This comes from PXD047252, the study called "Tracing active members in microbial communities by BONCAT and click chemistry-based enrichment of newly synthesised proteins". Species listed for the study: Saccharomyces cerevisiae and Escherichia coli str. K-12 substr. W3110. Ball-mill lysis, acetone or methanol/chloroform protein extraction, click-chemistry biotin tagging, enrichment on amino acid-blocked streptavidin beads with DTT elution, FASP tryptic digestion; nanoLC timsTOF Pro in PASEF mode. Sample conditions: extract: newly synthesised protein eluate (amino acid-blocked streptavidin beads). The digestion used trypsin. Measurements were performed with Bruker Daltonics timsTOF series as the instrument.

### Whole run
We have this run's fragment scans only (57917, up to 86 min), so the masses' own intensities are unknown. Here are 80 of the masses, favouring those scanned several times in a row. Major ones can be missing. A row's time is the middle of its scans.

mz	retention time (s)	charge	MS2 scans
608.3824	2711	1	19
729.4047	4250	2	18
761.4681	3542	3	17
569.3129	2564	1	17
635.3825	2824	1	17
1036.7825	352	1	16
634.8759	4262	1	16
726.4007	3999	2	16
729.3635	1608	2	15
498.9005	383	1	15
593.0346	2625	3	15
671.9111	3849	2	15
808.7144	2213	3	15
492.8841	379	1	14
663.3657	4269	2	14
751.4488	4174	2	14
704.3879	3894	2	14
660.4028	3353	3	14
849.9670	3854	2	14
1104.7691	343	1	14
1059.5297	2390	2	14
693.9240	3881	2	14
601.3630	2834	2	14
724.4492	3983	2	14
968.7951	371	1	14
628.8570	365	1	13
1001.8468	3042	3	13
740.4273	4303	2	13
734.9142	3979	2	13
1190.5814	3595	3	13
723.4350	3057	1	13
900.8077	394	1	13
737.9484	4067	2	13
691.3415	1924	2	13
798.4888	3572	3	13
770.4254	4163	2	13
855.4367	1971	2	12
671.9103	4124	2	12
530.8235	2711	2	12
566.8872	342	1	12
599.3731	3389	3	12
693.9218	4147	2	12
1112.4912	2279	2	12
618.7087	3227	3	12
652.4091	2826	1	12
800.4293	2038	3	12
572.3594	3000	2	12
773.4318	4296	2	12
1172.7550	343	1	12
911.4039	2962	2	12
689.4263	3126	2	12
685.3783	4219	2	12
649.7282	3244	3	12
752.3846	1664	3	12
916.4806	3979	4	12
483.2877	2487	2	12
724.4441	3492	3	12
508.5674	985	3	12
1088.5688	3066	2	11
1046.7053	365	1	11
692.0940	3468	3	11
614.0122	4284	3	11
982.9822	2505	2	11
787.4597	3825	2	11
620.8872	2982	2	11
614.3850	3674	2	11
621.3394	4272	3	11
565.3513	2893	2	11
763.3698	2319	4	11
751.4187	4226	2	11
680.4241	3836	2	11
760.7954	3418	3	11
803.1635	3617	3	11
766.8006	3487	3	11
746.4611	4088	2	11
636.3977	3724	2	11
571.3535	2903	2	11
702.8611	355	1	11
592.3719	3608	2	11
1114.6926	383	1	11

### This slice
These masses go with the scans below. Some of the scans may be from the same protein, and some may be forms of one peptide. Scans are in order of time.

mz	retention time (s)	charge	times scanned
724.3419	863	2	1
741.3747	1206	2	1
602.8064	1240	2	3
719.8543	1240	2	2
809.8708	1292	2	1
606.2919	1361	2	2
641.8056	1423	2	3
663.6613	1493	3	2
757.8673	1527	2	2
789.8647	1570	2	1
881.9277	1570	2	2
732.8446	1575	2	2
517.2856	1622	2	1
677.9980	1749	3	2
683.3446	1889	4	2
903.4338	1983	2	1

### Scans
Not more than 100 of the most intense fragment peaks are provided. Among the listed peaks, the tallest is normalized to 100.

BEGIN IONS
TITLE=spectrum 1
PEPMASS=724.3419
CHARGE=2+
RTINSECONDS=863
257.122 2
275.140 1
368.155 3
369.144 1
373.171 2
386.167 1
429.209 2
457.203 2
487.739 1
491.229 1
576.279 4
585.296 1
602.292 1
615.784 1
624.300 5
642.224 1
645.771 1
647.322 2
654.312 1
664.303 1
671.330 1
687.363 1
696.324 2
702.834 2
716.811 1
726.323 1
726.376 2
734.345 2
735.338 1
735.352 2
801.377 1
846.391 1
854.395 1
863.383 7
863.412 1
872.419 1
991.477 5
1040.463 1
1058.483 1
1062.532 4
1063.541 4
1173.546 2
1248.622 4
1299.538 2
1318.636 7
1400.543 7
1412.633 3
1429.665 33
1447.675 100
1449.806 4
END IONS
Marked peaks:
576.279 → y4
647.322 → y5
734.345 → y6
863.383 → y7
991.477 → y8
1062.532 → y9
624.300 → y11 2+
1318.636 → y12
386.167 → b4
457.203 → b5
585.296 → b6
801.377 → b8
872.419 → b9
1058.483 → b10
373.171 → y3-NH3
487.739 → y8-NH3 2+
1173.546 → y10-NH3
615.784 → y11-NH3 2+
368.155 → b4-H2O
369.144 → b4-NH3
696.324 → b7-H2O
854.395 → b9-H2O
1040.463 → b10-H2O
429.209 → a5
1447.675 → p
257.122 → internal AGQ
1063.541 → y9 13C
Leading candidate: EAGQAKESAWNEK
Conf.: 0.99
Source protein: Transketolase 1 (tktA, P27302)

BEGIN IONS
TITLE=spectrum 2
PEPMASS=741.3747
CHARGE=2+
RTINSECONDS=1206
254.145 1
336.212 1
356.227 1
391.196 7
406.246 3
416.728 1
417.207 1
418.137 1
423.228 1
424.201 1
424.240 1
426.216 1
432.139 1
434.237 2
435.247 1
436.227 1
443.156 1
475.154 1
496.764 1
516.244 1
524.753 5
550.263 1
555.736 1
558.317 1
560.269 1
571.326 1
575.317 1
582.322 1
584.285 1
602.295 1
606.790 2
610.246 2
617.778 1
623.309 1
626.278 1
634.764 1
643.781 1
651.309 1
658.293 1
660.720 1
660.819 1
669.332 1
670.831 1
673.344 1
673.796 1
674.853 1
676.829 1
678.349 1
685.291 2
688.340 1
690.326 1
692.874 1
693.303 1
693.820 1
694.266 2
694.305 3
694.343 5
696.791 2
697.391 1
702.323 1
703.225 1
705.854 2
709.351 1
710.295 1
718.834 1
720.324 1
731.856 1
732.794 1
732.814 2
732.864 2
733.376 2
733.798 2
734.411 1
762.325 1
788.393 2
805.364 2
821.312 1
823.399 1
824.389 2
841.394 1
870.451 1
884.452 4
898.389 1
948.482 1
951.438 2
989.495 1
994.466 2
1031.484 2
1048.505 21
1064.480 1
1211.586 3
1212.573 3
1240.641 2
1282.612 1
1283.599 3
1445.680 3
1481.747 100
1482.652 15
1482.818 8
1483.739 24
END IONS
Marked peaks:
423.228 → y3
623.309 → y5
694.343 → y6
823.399 → y7
951.438 → y8
1048.505 → y9
524.753 → y9 2+
1211.586 → y10
1282.612 → y11
705.854 → y12 2+
434.237 → b4
788.393 → b7
1031.484 → y9-NH3
516.244 → y9-NH3 2+
254.145 → b3-NH3
417.207 → b4-NH3
406.246 → a4
732.864 → p-NH3 2+
Leading candidate: AKAYPQEAAEFTR
Conf.: 0.99
Source protein: Transketolase 1 (tktA, P27302)

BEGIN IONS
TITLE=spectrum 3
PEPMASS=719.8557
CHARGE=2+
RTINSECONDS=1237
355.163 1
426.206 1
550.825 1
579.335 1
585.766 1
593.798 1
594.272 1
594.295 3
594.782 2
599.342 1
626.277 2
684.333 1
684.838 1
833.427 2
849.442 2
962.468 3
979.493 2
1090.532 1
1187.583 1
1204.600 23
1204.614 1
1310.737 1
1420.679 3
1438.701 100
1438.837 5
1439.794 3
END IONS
Marked peaks:
579.335 → y4
979.493 → y8
1204.600 → y10
684.333 → y11 2+
833.427 → y7-NH3
962.468 → y8-NH3
1090.532 → y9-NH3
1187.583 → y10-NH3
593.798 → y10-H2O 2+
594.295 → y10-NH3 2+
1438.701 → p
355.163 → internal PQE
626.277 → internal PQEAAE
684.838 → y11 2+ 13C
Leading candidate: AYPQEAAEFTRR
Conf.: 0.90
Source protein: Transketolase 1 (tktA, P27302)

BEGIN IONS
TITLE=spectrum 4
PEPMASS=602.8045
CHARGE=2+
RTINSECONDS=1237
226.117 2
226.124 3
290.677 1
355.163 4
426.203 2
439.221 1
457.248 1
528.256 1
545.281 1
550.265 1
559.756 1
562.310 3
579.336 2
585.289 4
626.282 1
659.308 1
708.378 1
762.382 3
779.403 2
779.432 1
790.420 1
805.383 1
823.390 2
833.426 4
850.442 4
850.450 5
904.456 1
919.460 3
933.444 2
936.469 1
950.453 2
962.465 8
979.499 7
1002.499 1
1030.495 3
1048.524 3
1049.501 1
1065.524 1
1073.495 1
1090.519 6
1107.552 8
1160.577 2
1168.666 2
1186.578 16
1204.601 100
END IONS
Marked peaks:
579.336 → y4
708.378 → y5
779.403 → y6
850.450 → y7
979.499 → y8
1107.552 → y9
226.117 → b2
355.163 → b3
426.203 → b4
626.282 → b6
1030.495 → b9
562.310 → y4-NH3
762.382 → y6-NH3
833.426 → y7-NH3
962.465 → y8-NH3
1090.519 → y9-NH3
545.281 → y9-H2O 2+
1002.499 → a9
1204.601 → p
Leading candidate: PQEAAEFTRR
Conf.: 0.99
Source protein: Transketolase 1 (tktA, P27302)

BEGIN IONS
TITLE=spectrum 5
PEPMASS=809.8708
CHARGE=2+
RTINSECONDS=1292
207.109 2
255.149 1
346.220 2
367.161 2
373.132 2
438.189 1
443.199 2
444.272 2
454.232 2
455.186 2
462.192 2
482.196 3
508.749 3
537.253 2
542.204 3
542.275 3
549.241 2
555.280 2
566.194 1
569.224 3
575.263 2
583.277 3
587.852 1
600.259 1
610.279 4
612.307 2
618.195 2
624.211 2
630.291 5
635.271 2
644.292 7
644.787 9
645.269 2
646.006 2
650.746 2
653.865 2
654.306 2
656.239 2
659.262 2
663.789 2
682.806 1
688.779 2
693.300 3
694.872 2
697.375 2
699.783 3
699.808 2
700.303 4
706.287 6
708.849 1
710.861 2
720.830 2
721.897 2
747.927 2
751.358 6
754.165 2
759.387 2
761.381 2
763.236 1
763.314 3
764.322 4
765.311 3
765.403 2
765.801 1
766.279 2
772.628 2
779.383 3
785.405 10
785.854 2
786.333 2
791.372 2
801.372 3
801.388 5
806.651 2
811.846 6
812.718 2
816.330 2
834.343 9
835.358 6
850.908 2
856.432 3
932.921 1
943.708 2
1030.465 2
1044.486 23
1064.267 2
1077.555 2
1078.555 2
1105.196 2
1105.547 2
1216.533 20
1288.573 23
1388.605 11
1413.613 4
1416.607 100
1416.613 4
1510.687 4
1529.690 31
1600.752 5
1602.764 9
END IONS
Marked peaks:
575.263 → y6
785.405 → y8
856.432 → y9
482.196 → b5
569.224 → b6
706.287 → b7
763.314 → b8
834.343 → b9
1044.486 → b11
1216.533 → b13
644.292 → b14 2+
1416.613 → b15
1529.690 → b16
816.330 → b9-H2O
699.808 → b15-H2O 2+
1388.605 → a15
801.372 → p-NH3 2+
373.132 → internal GDAE
Leading candidate: AGTHDSHGAPLGDAEIA
Conf.: 0.99
Source protein: Transketolase 1 (tktA, P27302)

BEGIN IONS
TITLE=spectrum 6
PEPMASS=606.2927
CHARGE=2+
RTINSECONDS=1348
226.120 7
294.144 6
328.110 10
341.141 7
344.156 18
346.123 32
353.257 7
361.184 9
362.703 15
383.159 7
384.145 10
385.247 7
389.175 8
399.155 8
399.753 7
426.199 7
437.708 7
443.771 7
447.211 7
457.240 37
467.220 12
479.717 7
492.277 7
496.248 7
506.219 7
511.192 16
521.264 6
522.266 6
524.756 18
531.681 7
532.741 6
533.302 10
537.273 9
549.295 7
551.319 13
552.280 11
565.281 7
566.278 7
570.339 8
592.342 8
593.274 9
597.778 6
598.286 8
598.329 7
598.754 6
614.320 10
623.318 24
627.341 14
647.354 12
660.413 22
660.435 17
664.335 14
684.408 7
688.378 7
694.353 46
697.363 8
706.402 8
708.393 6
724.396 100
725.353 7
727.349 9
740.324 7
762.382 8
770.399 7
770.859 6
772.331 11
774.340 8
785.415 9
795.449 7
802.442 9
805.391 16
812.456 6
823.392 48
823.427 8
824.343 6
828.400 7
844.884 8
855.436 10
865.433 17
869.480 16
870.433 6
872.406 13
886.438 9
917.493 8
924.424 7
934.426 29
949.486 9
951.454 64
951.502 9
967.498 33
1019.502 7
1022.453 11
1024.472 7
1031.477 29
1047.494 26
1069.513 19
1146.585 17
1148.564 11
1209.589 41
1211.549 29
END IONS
Compared with scan 2, the neutral mass is about 270.16 Da lighter. The peaks in common include scan 2's y5, y6, y7, y8 and y9 2+.
Marked peaks:
552.280 → y4
623.318 → y5
694.353 → y6
823.392 → y7
951.454 → y8
524.756 → y9 2+
389.175 → b3
805.391 → y7-H2O
934.426 → y8-NH3
467.220 → y8-H2O 2+
1031.477 → y9-NH3
361.184 → a3
597.778 → p-NH3 2+
426.199 → internal PQEA
Leading candidate: YPQEAAEFTR
Conf.: 0.90
Source protein: Transketolase 1 (tktA, P27302)

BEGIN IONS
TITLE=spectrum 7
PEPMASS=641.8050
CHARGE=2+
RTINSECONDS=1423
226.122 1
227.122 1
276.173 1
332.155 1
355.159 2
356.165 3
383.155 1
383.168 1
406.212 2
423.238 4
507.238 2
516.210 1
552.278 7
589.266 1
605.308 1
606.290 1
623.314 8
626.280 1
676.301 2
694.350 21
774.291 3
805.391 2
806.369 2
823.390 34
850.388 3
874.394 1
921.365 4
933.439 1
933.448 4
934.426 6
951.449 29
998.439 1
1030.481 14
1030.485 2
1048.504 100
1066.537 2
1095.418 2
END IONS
Compared with scan 6, this peptide measures about 71.02 Da heavier. The peaks in common include scan 6's y4, y5, y6, y7 and y8.
Marked peaks:
423.238 → y3
552.278 → y4
623.314 → y5
694.350 → y6
823.390 → y7
951.449 → y8
1048.504 → y9
606.290 → y10 2+
332.155 → b3
589.266 → b5
406.212 → y3-NH3
605.308 → y5-H2O
805.391 → y7-H2O
806.369 → y7-NH3
933.439 → y8-H2O
934.426 → y8-NH3
1030.485 → y9-H2O
355.159 → internal PQE
626.280 → internal PQEAAE
Leading candidate: AYPQEAAEFTR
Conf.: 0.99
Source protein: Transketolase 1 (tktA, P27302)

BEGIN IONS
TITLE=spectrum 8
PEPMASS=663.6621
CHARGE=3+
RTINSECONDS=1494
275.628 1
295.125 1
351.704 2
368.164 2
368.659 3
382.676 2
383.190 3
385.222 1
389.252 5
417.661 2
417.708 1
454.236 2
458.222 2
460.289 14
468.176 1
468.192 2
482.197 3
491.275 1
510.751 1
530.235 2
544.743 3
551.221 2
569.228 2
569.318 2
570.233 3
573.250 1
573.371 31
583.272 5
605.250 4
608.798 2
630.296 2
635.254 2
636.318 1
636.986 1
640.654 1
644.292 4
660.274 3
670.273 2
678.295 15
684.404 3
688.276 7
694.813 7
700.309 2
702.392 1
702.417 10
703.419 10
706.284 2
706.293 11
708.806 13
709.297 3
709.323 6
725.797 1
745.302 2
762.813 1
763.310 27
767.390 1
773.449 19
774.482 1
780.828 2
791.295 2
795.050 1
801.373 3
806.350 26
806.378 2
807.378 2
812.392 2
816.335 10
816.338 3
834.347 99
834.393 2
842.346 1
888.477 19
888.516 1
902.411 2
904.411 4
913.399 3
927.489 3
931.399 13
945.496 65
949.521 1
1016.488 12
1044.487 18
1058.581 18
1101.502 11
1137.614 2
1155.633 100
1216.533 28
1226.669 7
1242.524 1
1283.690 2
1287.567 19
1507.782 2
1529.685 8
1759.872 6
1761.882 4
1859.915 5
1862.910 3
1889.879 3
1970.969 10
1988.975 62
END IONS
Against scan 5, this peptide measures about 370.24 Da heavier. Recurring here: that scan's b6, b7, b8, b9, b11, b13, b14 2+ and b16. Moved by the same mass: that scan's y6 to 945.496 (y9 here), y8 to 1155.633 (y11 here), y9 to 1226.669 (y12 here).
Marked peaks:
389.252 → y3
460.289 → y4
573.371 → y5
702.417 → y6
773.449 → y7
888.477 → y8
945.496 → y9
1058.581 → y10
1155.633 → y11
1226.669 → y12
1283.690 → y13
1507.782 → y15
1759.872 → y17
482.197 → b5
569.228 → b6
706.293 → b7
763.310 → b8
834.347 → b9
931.399 → b10
1044.487 → b11
1101.502 → b12
1216.533 → b13
1287.567 → b14
644.292 → b14 2+
708.806 → b15 2+
1529.685 → b16
684.404 → y6-H2O
927.489 → y9-H2O
1137.614 → y11-H2O
569.318 → y11-H2O 2+
551.221 → b6-H2O
688.276 → b7-H2O
745.302 → b8-H2O
816.338 → b9-H2O
913.399 → b10-H2O
678.295 → a7
806.350 → a9
1016.488 → a11
1988.975 → p
383.190 → internal PLGD
583.272 → internal PLGDAE
Leading candidate: AGTHDSHGAPLGDAEIALTR
Conf.: 0.99
Source protein: Transketolase 1 (tktA, P27302)

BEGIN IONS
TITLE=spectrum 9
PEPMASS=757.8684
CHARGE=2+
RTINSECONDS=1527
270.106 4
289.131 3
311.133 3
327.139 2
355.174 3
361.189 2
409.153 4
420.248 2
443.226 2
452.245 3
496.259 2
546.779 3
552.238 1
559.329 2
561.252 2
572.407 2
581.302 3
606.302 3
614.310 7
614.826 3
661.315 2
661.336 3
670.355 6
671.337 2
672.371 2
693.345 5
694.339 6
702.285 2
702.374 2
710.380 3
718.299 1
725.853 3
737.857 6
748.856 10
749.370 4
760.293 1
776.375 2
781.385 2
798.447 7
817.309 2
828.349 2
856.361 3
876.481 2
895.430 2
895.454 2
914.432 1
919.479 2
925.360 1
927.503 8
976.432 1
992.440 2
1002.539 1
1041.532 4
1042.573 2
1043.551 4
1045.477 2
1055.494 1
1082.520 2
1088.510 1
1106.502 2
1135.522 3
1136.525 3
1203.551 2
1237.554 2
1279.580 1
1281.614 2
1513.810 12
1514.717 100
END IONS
Marked peaks:
452.245 → y4
670.355 → y6
798.447 → y7
927.503 → y8
1041.532 → y9
614.310 → y10 2+
693.345 → y12 2+
992.440 → b8
1281.614 → y11-NH3
270.106 → b3-H2O
828.349 → b7-NH3
1045.477 → b9-H2O
1279.580 → b11-H2O
748.856 → p-H2O 2+
1514.717 → p
Leading candidate: ESAWNEKFAAYAK
Conf.: 0.99
Source protein: Transketolase 1 (tktA, P27302)

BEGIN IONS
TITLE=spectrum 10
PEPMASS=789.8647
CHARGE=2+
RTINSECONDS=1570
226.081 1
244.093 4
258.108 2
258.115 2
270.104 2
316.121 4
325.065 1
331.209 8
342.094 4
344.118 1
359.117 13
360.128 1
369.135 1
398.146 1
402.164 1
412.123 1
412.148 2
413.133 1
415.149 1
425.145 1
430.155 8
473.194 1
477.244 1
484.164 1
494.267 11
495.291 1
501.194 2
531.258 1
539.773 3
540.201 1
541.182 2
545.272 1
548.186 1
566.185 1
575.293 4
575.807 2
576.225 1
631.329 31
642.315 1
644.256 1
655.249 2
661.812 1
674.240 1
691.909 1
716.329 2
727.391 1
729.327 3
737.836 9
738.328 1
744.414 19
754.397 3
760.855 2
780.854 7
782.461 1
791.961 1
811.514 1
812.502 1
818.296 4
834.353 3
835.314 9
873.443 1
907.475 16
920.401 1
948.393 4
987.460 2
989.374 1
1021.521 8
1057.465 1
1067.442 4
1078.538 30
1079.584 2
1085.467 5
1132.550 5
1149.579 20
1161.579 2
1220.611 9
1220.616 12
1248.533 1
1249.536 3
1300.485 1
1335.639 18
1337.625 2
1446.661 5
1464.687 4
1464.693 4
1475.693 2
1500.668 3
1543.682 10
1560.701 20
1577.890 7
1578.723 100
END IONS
Marked peaks:
331.209 → y3
494.267 → y4
631.329 → y5
744.414 → y6
907.475 → y7
1021.521 → y8
1078.538 → y9
539.773 → y9 2+
1149.579 → y10
575.293 → y10 2+
1220.616 → y11
1335.639 → y12
1464.687 → y13
244.093 → b2
359.117 → b3
430.155 → b4
501.194 → b5
835.314 → b8
1085.467 → b10
1248.533 → b11
477.244 → y4-NH3
727.391 → y6-NH3
531.258 → y9-NH3 2+
1132.550 → y10-NH3
1446.661 → y13-H2O
226.081 → b2-H2O
342.094 → b3-NH3
412.148 → b4-H2O
413.133 → b4-NH3
484.164 → b5-NH3
540.201 → b6-H2O
541.182 → b6-NH3
818.296 → b8-NH3
1067.442 → b10-H2O
402.164 → a4
1057.465 → a10
780.854 → p-H2O 2+
1578.723 → p
258.108 → internal DAA
Leading candidate: NEDAAGNYIHYGVR
Conf.: 0.99
Source protein: Transketolase 1 (tktA, P27302)

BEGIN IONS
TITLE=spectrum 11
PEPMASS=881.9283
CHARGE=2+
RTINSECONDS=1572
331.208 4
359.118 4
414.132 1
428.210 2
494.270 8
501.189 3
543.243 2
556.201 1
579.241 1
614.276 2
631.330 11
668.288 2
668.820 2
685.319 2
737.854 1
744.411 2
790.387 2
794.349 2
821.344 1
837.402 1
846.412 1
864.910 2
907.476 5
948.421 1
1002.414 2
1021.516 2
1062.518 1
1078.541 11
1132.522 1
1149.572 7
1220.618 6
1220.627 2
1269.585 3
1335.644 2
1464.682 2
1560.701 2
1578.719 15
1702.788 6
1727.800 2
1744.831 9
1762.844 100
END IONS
Compared with scan 10, this peptide measures about 184.13 Da heavier. Shared peaks include that scan's y6, y7, y8, y9, y10, y11, y12 and y13. Moved by the same mass: that scan's b2 to 428.210 (b4 here), b3 to 543.243 (b5 here), b4 to 614.276 (b6 here), b5 to 685.319 (b7 here), b10 to 1269.585 (b12 here).
Marked peaks:
331.208 → y3
494.270 → y4
631.330 → y5
744.411 → y6
907.476 → y7
1021.516 → y8
1078.541 → y9
1149.572 → y10
1220.618 → y11
1335.644 → y12
1464.682 → y13
1578.719 → y14
846.412 → y15 2+
428.210 → b4
543.243 → b5
614.276 → b6
685.319 → b7
1132.522 → b11
1269.585 → b12
1560.701 → y14-H2O
837.402 → y15-H2O 2+
668.288 → b7-NH3
1002.414 → b10-NH3
1762.844 → p
359.118 → internal NED
Leading candidate: AINEDAAGNYIHYGVR
Conf.: 0.99
Source protein: Transketolase 1 (tktA, P27302)

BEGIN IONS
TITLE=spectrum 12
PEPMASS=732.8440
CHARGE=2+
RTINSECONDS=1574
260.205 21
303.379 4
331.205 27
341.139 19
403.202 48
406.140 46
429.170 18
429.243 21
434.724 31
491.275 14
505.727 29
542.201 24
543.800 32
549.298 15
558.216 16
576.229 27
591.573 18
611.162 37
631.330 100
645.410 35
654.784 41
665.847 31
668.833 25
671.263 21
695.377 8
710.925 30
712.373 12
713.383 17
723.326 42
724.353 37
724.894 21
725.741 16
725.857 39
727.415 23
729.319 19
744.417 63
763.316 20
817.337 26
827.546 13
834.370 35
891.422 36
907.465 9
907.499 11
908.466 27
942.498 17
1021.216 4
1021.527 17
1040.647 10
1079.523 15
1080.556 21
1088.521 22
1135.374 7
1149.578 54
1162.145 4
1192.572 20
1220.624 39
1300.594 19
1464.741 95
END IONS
Compared with scan 10, the neutral mass is about 114.04 Da lighter. Shared peaks include scan 10's y3, y5, y6, y7, y8, y10 and y11.
Marked peaks:
331.205 → y3
631.330 → y5
744.417 → y6
907.465 → y7
1021.527 → y8
1149.578 → y10
1220.624 → y11
558.216 → b6
834.370 → b8
817.337 → b8-NH3
Leading candidate: EDAAGNYIHYGVR
Conf.: 0.99
Source protein: Transketolase 1 (tktA, P27302)

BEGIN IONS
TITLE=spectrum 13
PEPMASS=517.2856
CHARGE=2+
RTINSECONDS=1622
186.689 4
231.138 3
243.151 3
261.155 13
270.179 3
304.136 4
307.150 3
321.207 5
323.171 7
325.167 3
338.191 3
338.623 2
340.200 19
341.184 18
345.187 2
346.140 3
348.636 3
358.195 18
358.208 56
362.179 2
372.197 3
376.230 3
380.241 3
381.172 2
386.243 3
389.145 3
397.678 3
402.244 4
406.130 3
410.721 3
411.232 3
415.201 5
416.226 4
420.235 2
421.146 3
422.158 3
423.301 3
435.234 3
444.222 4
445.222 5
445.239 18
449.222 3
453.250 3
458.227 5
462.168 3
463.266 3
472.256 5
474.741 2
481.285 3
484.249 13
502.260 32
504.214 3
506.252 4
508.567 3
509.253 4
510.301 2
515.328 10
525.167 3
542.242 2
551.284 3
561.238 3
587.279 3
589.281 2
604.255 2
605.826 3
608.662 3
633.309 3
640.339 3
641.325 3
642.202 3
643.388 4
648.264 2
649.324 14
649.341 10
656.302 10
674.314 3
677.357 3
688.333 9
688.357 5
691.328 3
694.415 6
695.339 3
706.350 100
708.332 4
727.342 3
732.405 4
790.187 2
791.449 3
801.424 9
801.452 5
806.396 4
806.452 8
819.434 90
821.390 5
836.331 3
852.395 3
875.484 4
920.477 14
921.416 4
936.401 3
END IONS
Marked peaks:
261.155 → y2
358.208 → y3
445.239 → y4
502.260 → y5
649.324 → y6
325.167 → y6 2+
706.350 → y7
819.434 → y8
341.184 → y3-NH3
484.249 → y5-H2O
688.333 → y7-H2O
801.424 → y8-H2O
Leading candidate: TIIGFGSPNK
Conf.: 0.99
Source protein: Transketolase 1 (tktA, P27302)

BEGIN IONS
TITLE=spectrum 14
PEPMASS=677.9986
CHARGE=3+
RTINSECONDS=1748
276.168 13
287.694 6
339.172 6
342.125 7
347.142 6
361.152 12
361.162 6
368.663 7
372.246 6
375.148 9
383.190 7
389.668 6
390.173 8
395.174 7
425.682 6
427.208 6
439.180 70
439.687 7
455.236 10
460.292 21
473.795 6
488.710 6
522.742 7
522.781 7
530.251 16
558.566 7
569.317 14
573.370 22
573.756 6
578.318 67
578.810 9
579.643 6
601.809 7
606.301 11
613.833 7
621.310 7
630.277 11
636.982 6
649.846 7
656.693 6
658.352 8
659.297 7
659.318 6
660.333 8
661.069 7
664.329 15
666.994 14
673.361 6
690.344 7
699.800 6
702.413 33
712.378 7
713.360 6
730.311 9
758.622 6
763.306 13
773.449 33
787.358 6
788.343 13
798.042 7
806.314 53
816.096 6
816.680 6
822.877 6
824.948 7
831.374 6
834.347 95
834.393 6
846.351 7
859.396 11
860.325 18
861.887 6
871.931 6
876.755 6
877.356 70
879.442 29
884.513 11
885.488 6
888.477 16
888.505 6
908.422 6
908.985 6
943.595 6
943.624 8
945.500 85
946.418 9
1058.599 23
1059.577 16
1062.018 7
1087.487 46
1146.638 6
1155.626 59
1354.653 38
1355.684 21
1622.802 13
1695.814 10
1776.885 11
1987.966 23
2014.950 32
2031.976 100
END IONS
Relative to scan 8, this peptide measures about 43.01 Da heavier. Shared peaks include that scan's y4, y5, y6, y7, y8, y9, y10 and y11. Shifted by that mass, divided by the ion's charge: that scan's b8 to 806.314, b9 to 877.356, b11 to 1087.487, b15 2+ to 730.311.
Marked peaks:
276.168 → y2
460.292 → y4
573.370 → y5
702.413 → y6
773.449 → y7
888.477 → y8
945.500 → y9
1058.599 → y10
1155.626 → y11
578.318 → y11 2+
613.833 → y12 2+
1622.802 → y16
375.148 → b7 2+
806.314 → b8
877.356 → b9
439.180 → b9 2+
1087.487 → b11
630.277 → b13 2+
730.311 → b15 2+
569.317 → y11-H2O 2+
871.931 → y17-NH3 2+
2031.976 → p
383.190 → internal PLGD
Leading candidate: [+43.0058]-AGTHDSHGAPLGDAEIALTR
Conf.: 0.80
Source protein: Transketolase 1 (tktA, P27302), if the peptide is right

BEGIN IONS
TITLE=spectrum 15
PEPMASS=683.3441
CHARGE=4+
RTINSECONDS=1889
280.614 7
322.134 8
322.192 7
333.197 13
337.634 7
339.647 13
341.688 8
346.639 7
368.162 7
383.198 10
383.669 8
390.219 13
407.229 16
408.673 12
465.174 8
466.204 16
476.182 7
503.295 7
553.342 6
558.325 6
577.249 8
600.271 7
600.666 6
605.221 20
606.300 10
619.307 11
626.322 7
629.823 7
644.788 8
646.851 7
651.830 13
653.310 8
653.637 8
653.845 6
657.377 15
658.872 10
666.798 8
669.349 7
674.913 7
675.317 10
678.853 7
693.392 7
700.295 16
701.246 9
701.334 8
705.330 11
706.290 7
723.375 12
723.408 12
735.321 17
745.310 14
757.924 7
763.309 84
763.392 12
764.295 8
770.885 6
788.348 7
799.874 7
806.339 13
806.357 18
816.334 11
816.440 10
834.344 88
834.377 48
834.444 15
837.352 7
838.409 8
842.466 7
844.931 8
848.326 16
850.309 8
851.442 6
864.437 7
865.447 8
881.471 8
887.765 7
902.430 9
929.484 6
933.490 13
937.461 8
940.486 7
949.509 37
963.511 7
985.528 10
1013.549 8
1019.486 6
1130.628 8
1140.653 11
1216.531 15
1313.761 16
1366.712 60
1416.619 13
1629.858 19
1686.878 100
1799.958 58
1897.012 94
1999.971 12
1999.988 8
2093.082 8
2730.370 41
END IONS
Against scan 8, the neutral mass is about 741.38 Da heavier. Shared peaks include that scan's b7, b8, b9 and b13. Shifted by that mass: scan 8's y3 to 1130.628 (y9 here), y8 to 1629.858 (y14 here), y9 to 1686.878 (y15 here), y10 to 1799.958 (y16 here), y11 to 1897.012 (y17 here).
Marked peaks:
333.197 → y2
390.219 → y3
503.295 → y4
1130.628 → y9
757.924 → y13 2+
1629.858 → y14
1686.878 → y15
1799.958 → y16
600.666 → y16 3+
1897.012 → y17
706.290 → b7
763.309 → b8
834.344 → b9
466.204 → b10 2+
1216.531 → b13
1416.619 → b15
940.486 → y17-NH3 2+
745.310 → b8-H2O
816.334 → b9-H2O
408.673 → b9-H2O 2+
735.321 → a8
806.357 → a9
678.853 → p-H2O 4+
2730.370 → p
Leading candidate: AGTHDSHGAPLGDAEIALTREQLGWK
Conf.: 0.90
Source protein: Transketolase 1 (tktA, P27302)

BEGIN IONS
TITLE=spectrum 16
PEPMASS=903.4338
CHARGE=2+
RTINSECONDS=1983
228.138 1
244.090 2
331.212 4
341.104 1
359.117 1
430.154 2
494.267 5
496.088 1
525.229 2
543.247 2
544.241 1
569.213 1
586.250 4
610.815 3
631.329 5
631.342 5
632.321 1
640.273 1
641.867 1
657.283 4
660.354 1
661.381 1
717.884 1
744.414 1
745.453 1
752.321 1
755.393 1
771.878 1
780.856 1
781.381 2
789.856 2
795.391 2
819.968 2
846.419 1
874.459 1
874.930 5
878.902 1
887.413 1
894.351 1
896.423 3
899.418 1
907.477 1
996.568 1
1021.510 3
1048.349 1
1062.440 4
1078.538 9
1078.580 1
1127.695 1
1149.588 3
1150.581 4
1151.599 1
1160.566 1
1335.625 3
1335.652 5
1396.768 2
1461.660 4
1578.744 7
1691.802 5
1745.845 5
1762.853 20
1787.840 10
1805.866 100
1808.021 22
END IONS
Compared with scan 11, the neutral mass is about 43.01 Da heavier. Recurring here: that scan's y6, y7, y8, y9, y10, y12, y14 and y15 2+. Moved by the same mass: scan 11's b5 to 586.250, b6 to 657.283.
Marked peaks:
331.212 → y3
494.267 → y4
631.329 → y5
744.414 → y6
907.477 → y7
1021.510 → y8
1078.538 → y9
1149.588 → y10
610.815 → y11 2+
1335.652 → y12
1578.744 → y14
789.856 → y14 2+
1691.802 → y15
846.419 → y15 2+
228.138 → b2
586.250 → b5
657.283 → b6
1062.440 → b10
780.856 → y14-H2O 2+
569.213 → b5-NH3
359.117 → internal NED
430.154 → internal NEDA
Leading candidate: [+43.0058]-AINEDAAGNYIHYGVR
Conf.: 0.85
Source protein: Transketolase 1 (tktA, P27302)

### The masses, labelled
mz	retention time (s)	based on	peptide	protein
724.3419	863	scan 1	EAGQAKESAWNEK	tktA
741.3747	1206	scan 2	AKAYPQEAAEFTR	tktA
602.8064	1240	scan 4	PQEAAEFTRR	tktA
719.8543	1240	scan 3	AYPQEAAEFTRR	tktA
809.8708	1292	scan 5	AGTHDSHGAPLGDAEIA	tktA
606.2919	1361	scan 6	YPQEAAEFTR	tktA
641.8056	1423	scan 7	AYPQEAAEFTR	tktA
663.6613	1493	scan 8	AGTHDSHGAPLGDAEIALTR	tktA
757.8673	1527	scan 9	ESAWNEKFAAYAK	tktA
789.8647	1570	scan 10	NEDAAGNYIHYGVR	tktA
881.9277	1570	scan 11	AINEDAAGNYIHYGVR	tktA
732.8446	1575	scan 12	EDAAGNYIHYGVR	tktA
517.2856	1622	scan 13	TIIGFGSPNK	tktA
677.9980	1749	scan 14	[+43.0058]-AGTHDSHGAPLGDAEIALTR (uncertain)	tktA, if the peptide is right
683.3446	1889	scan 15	AGTHDSHGAPLGDAEIALTREQLGWK	tktA
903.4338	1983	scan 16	[+43.0058]-AINEDAAGNYIHYGVR	tktA

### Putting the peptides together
- Scans 1, 2, 3, 4, 5, 6, 7, 8, 9, 10, 11, 12, 13, 15 and 16: 14 peptides of Transketolase 1 (tktA, P27302). These scans cover residues 245-280, 298-328 and 395-410 of its 663 residues. Scan 14 may belong here too.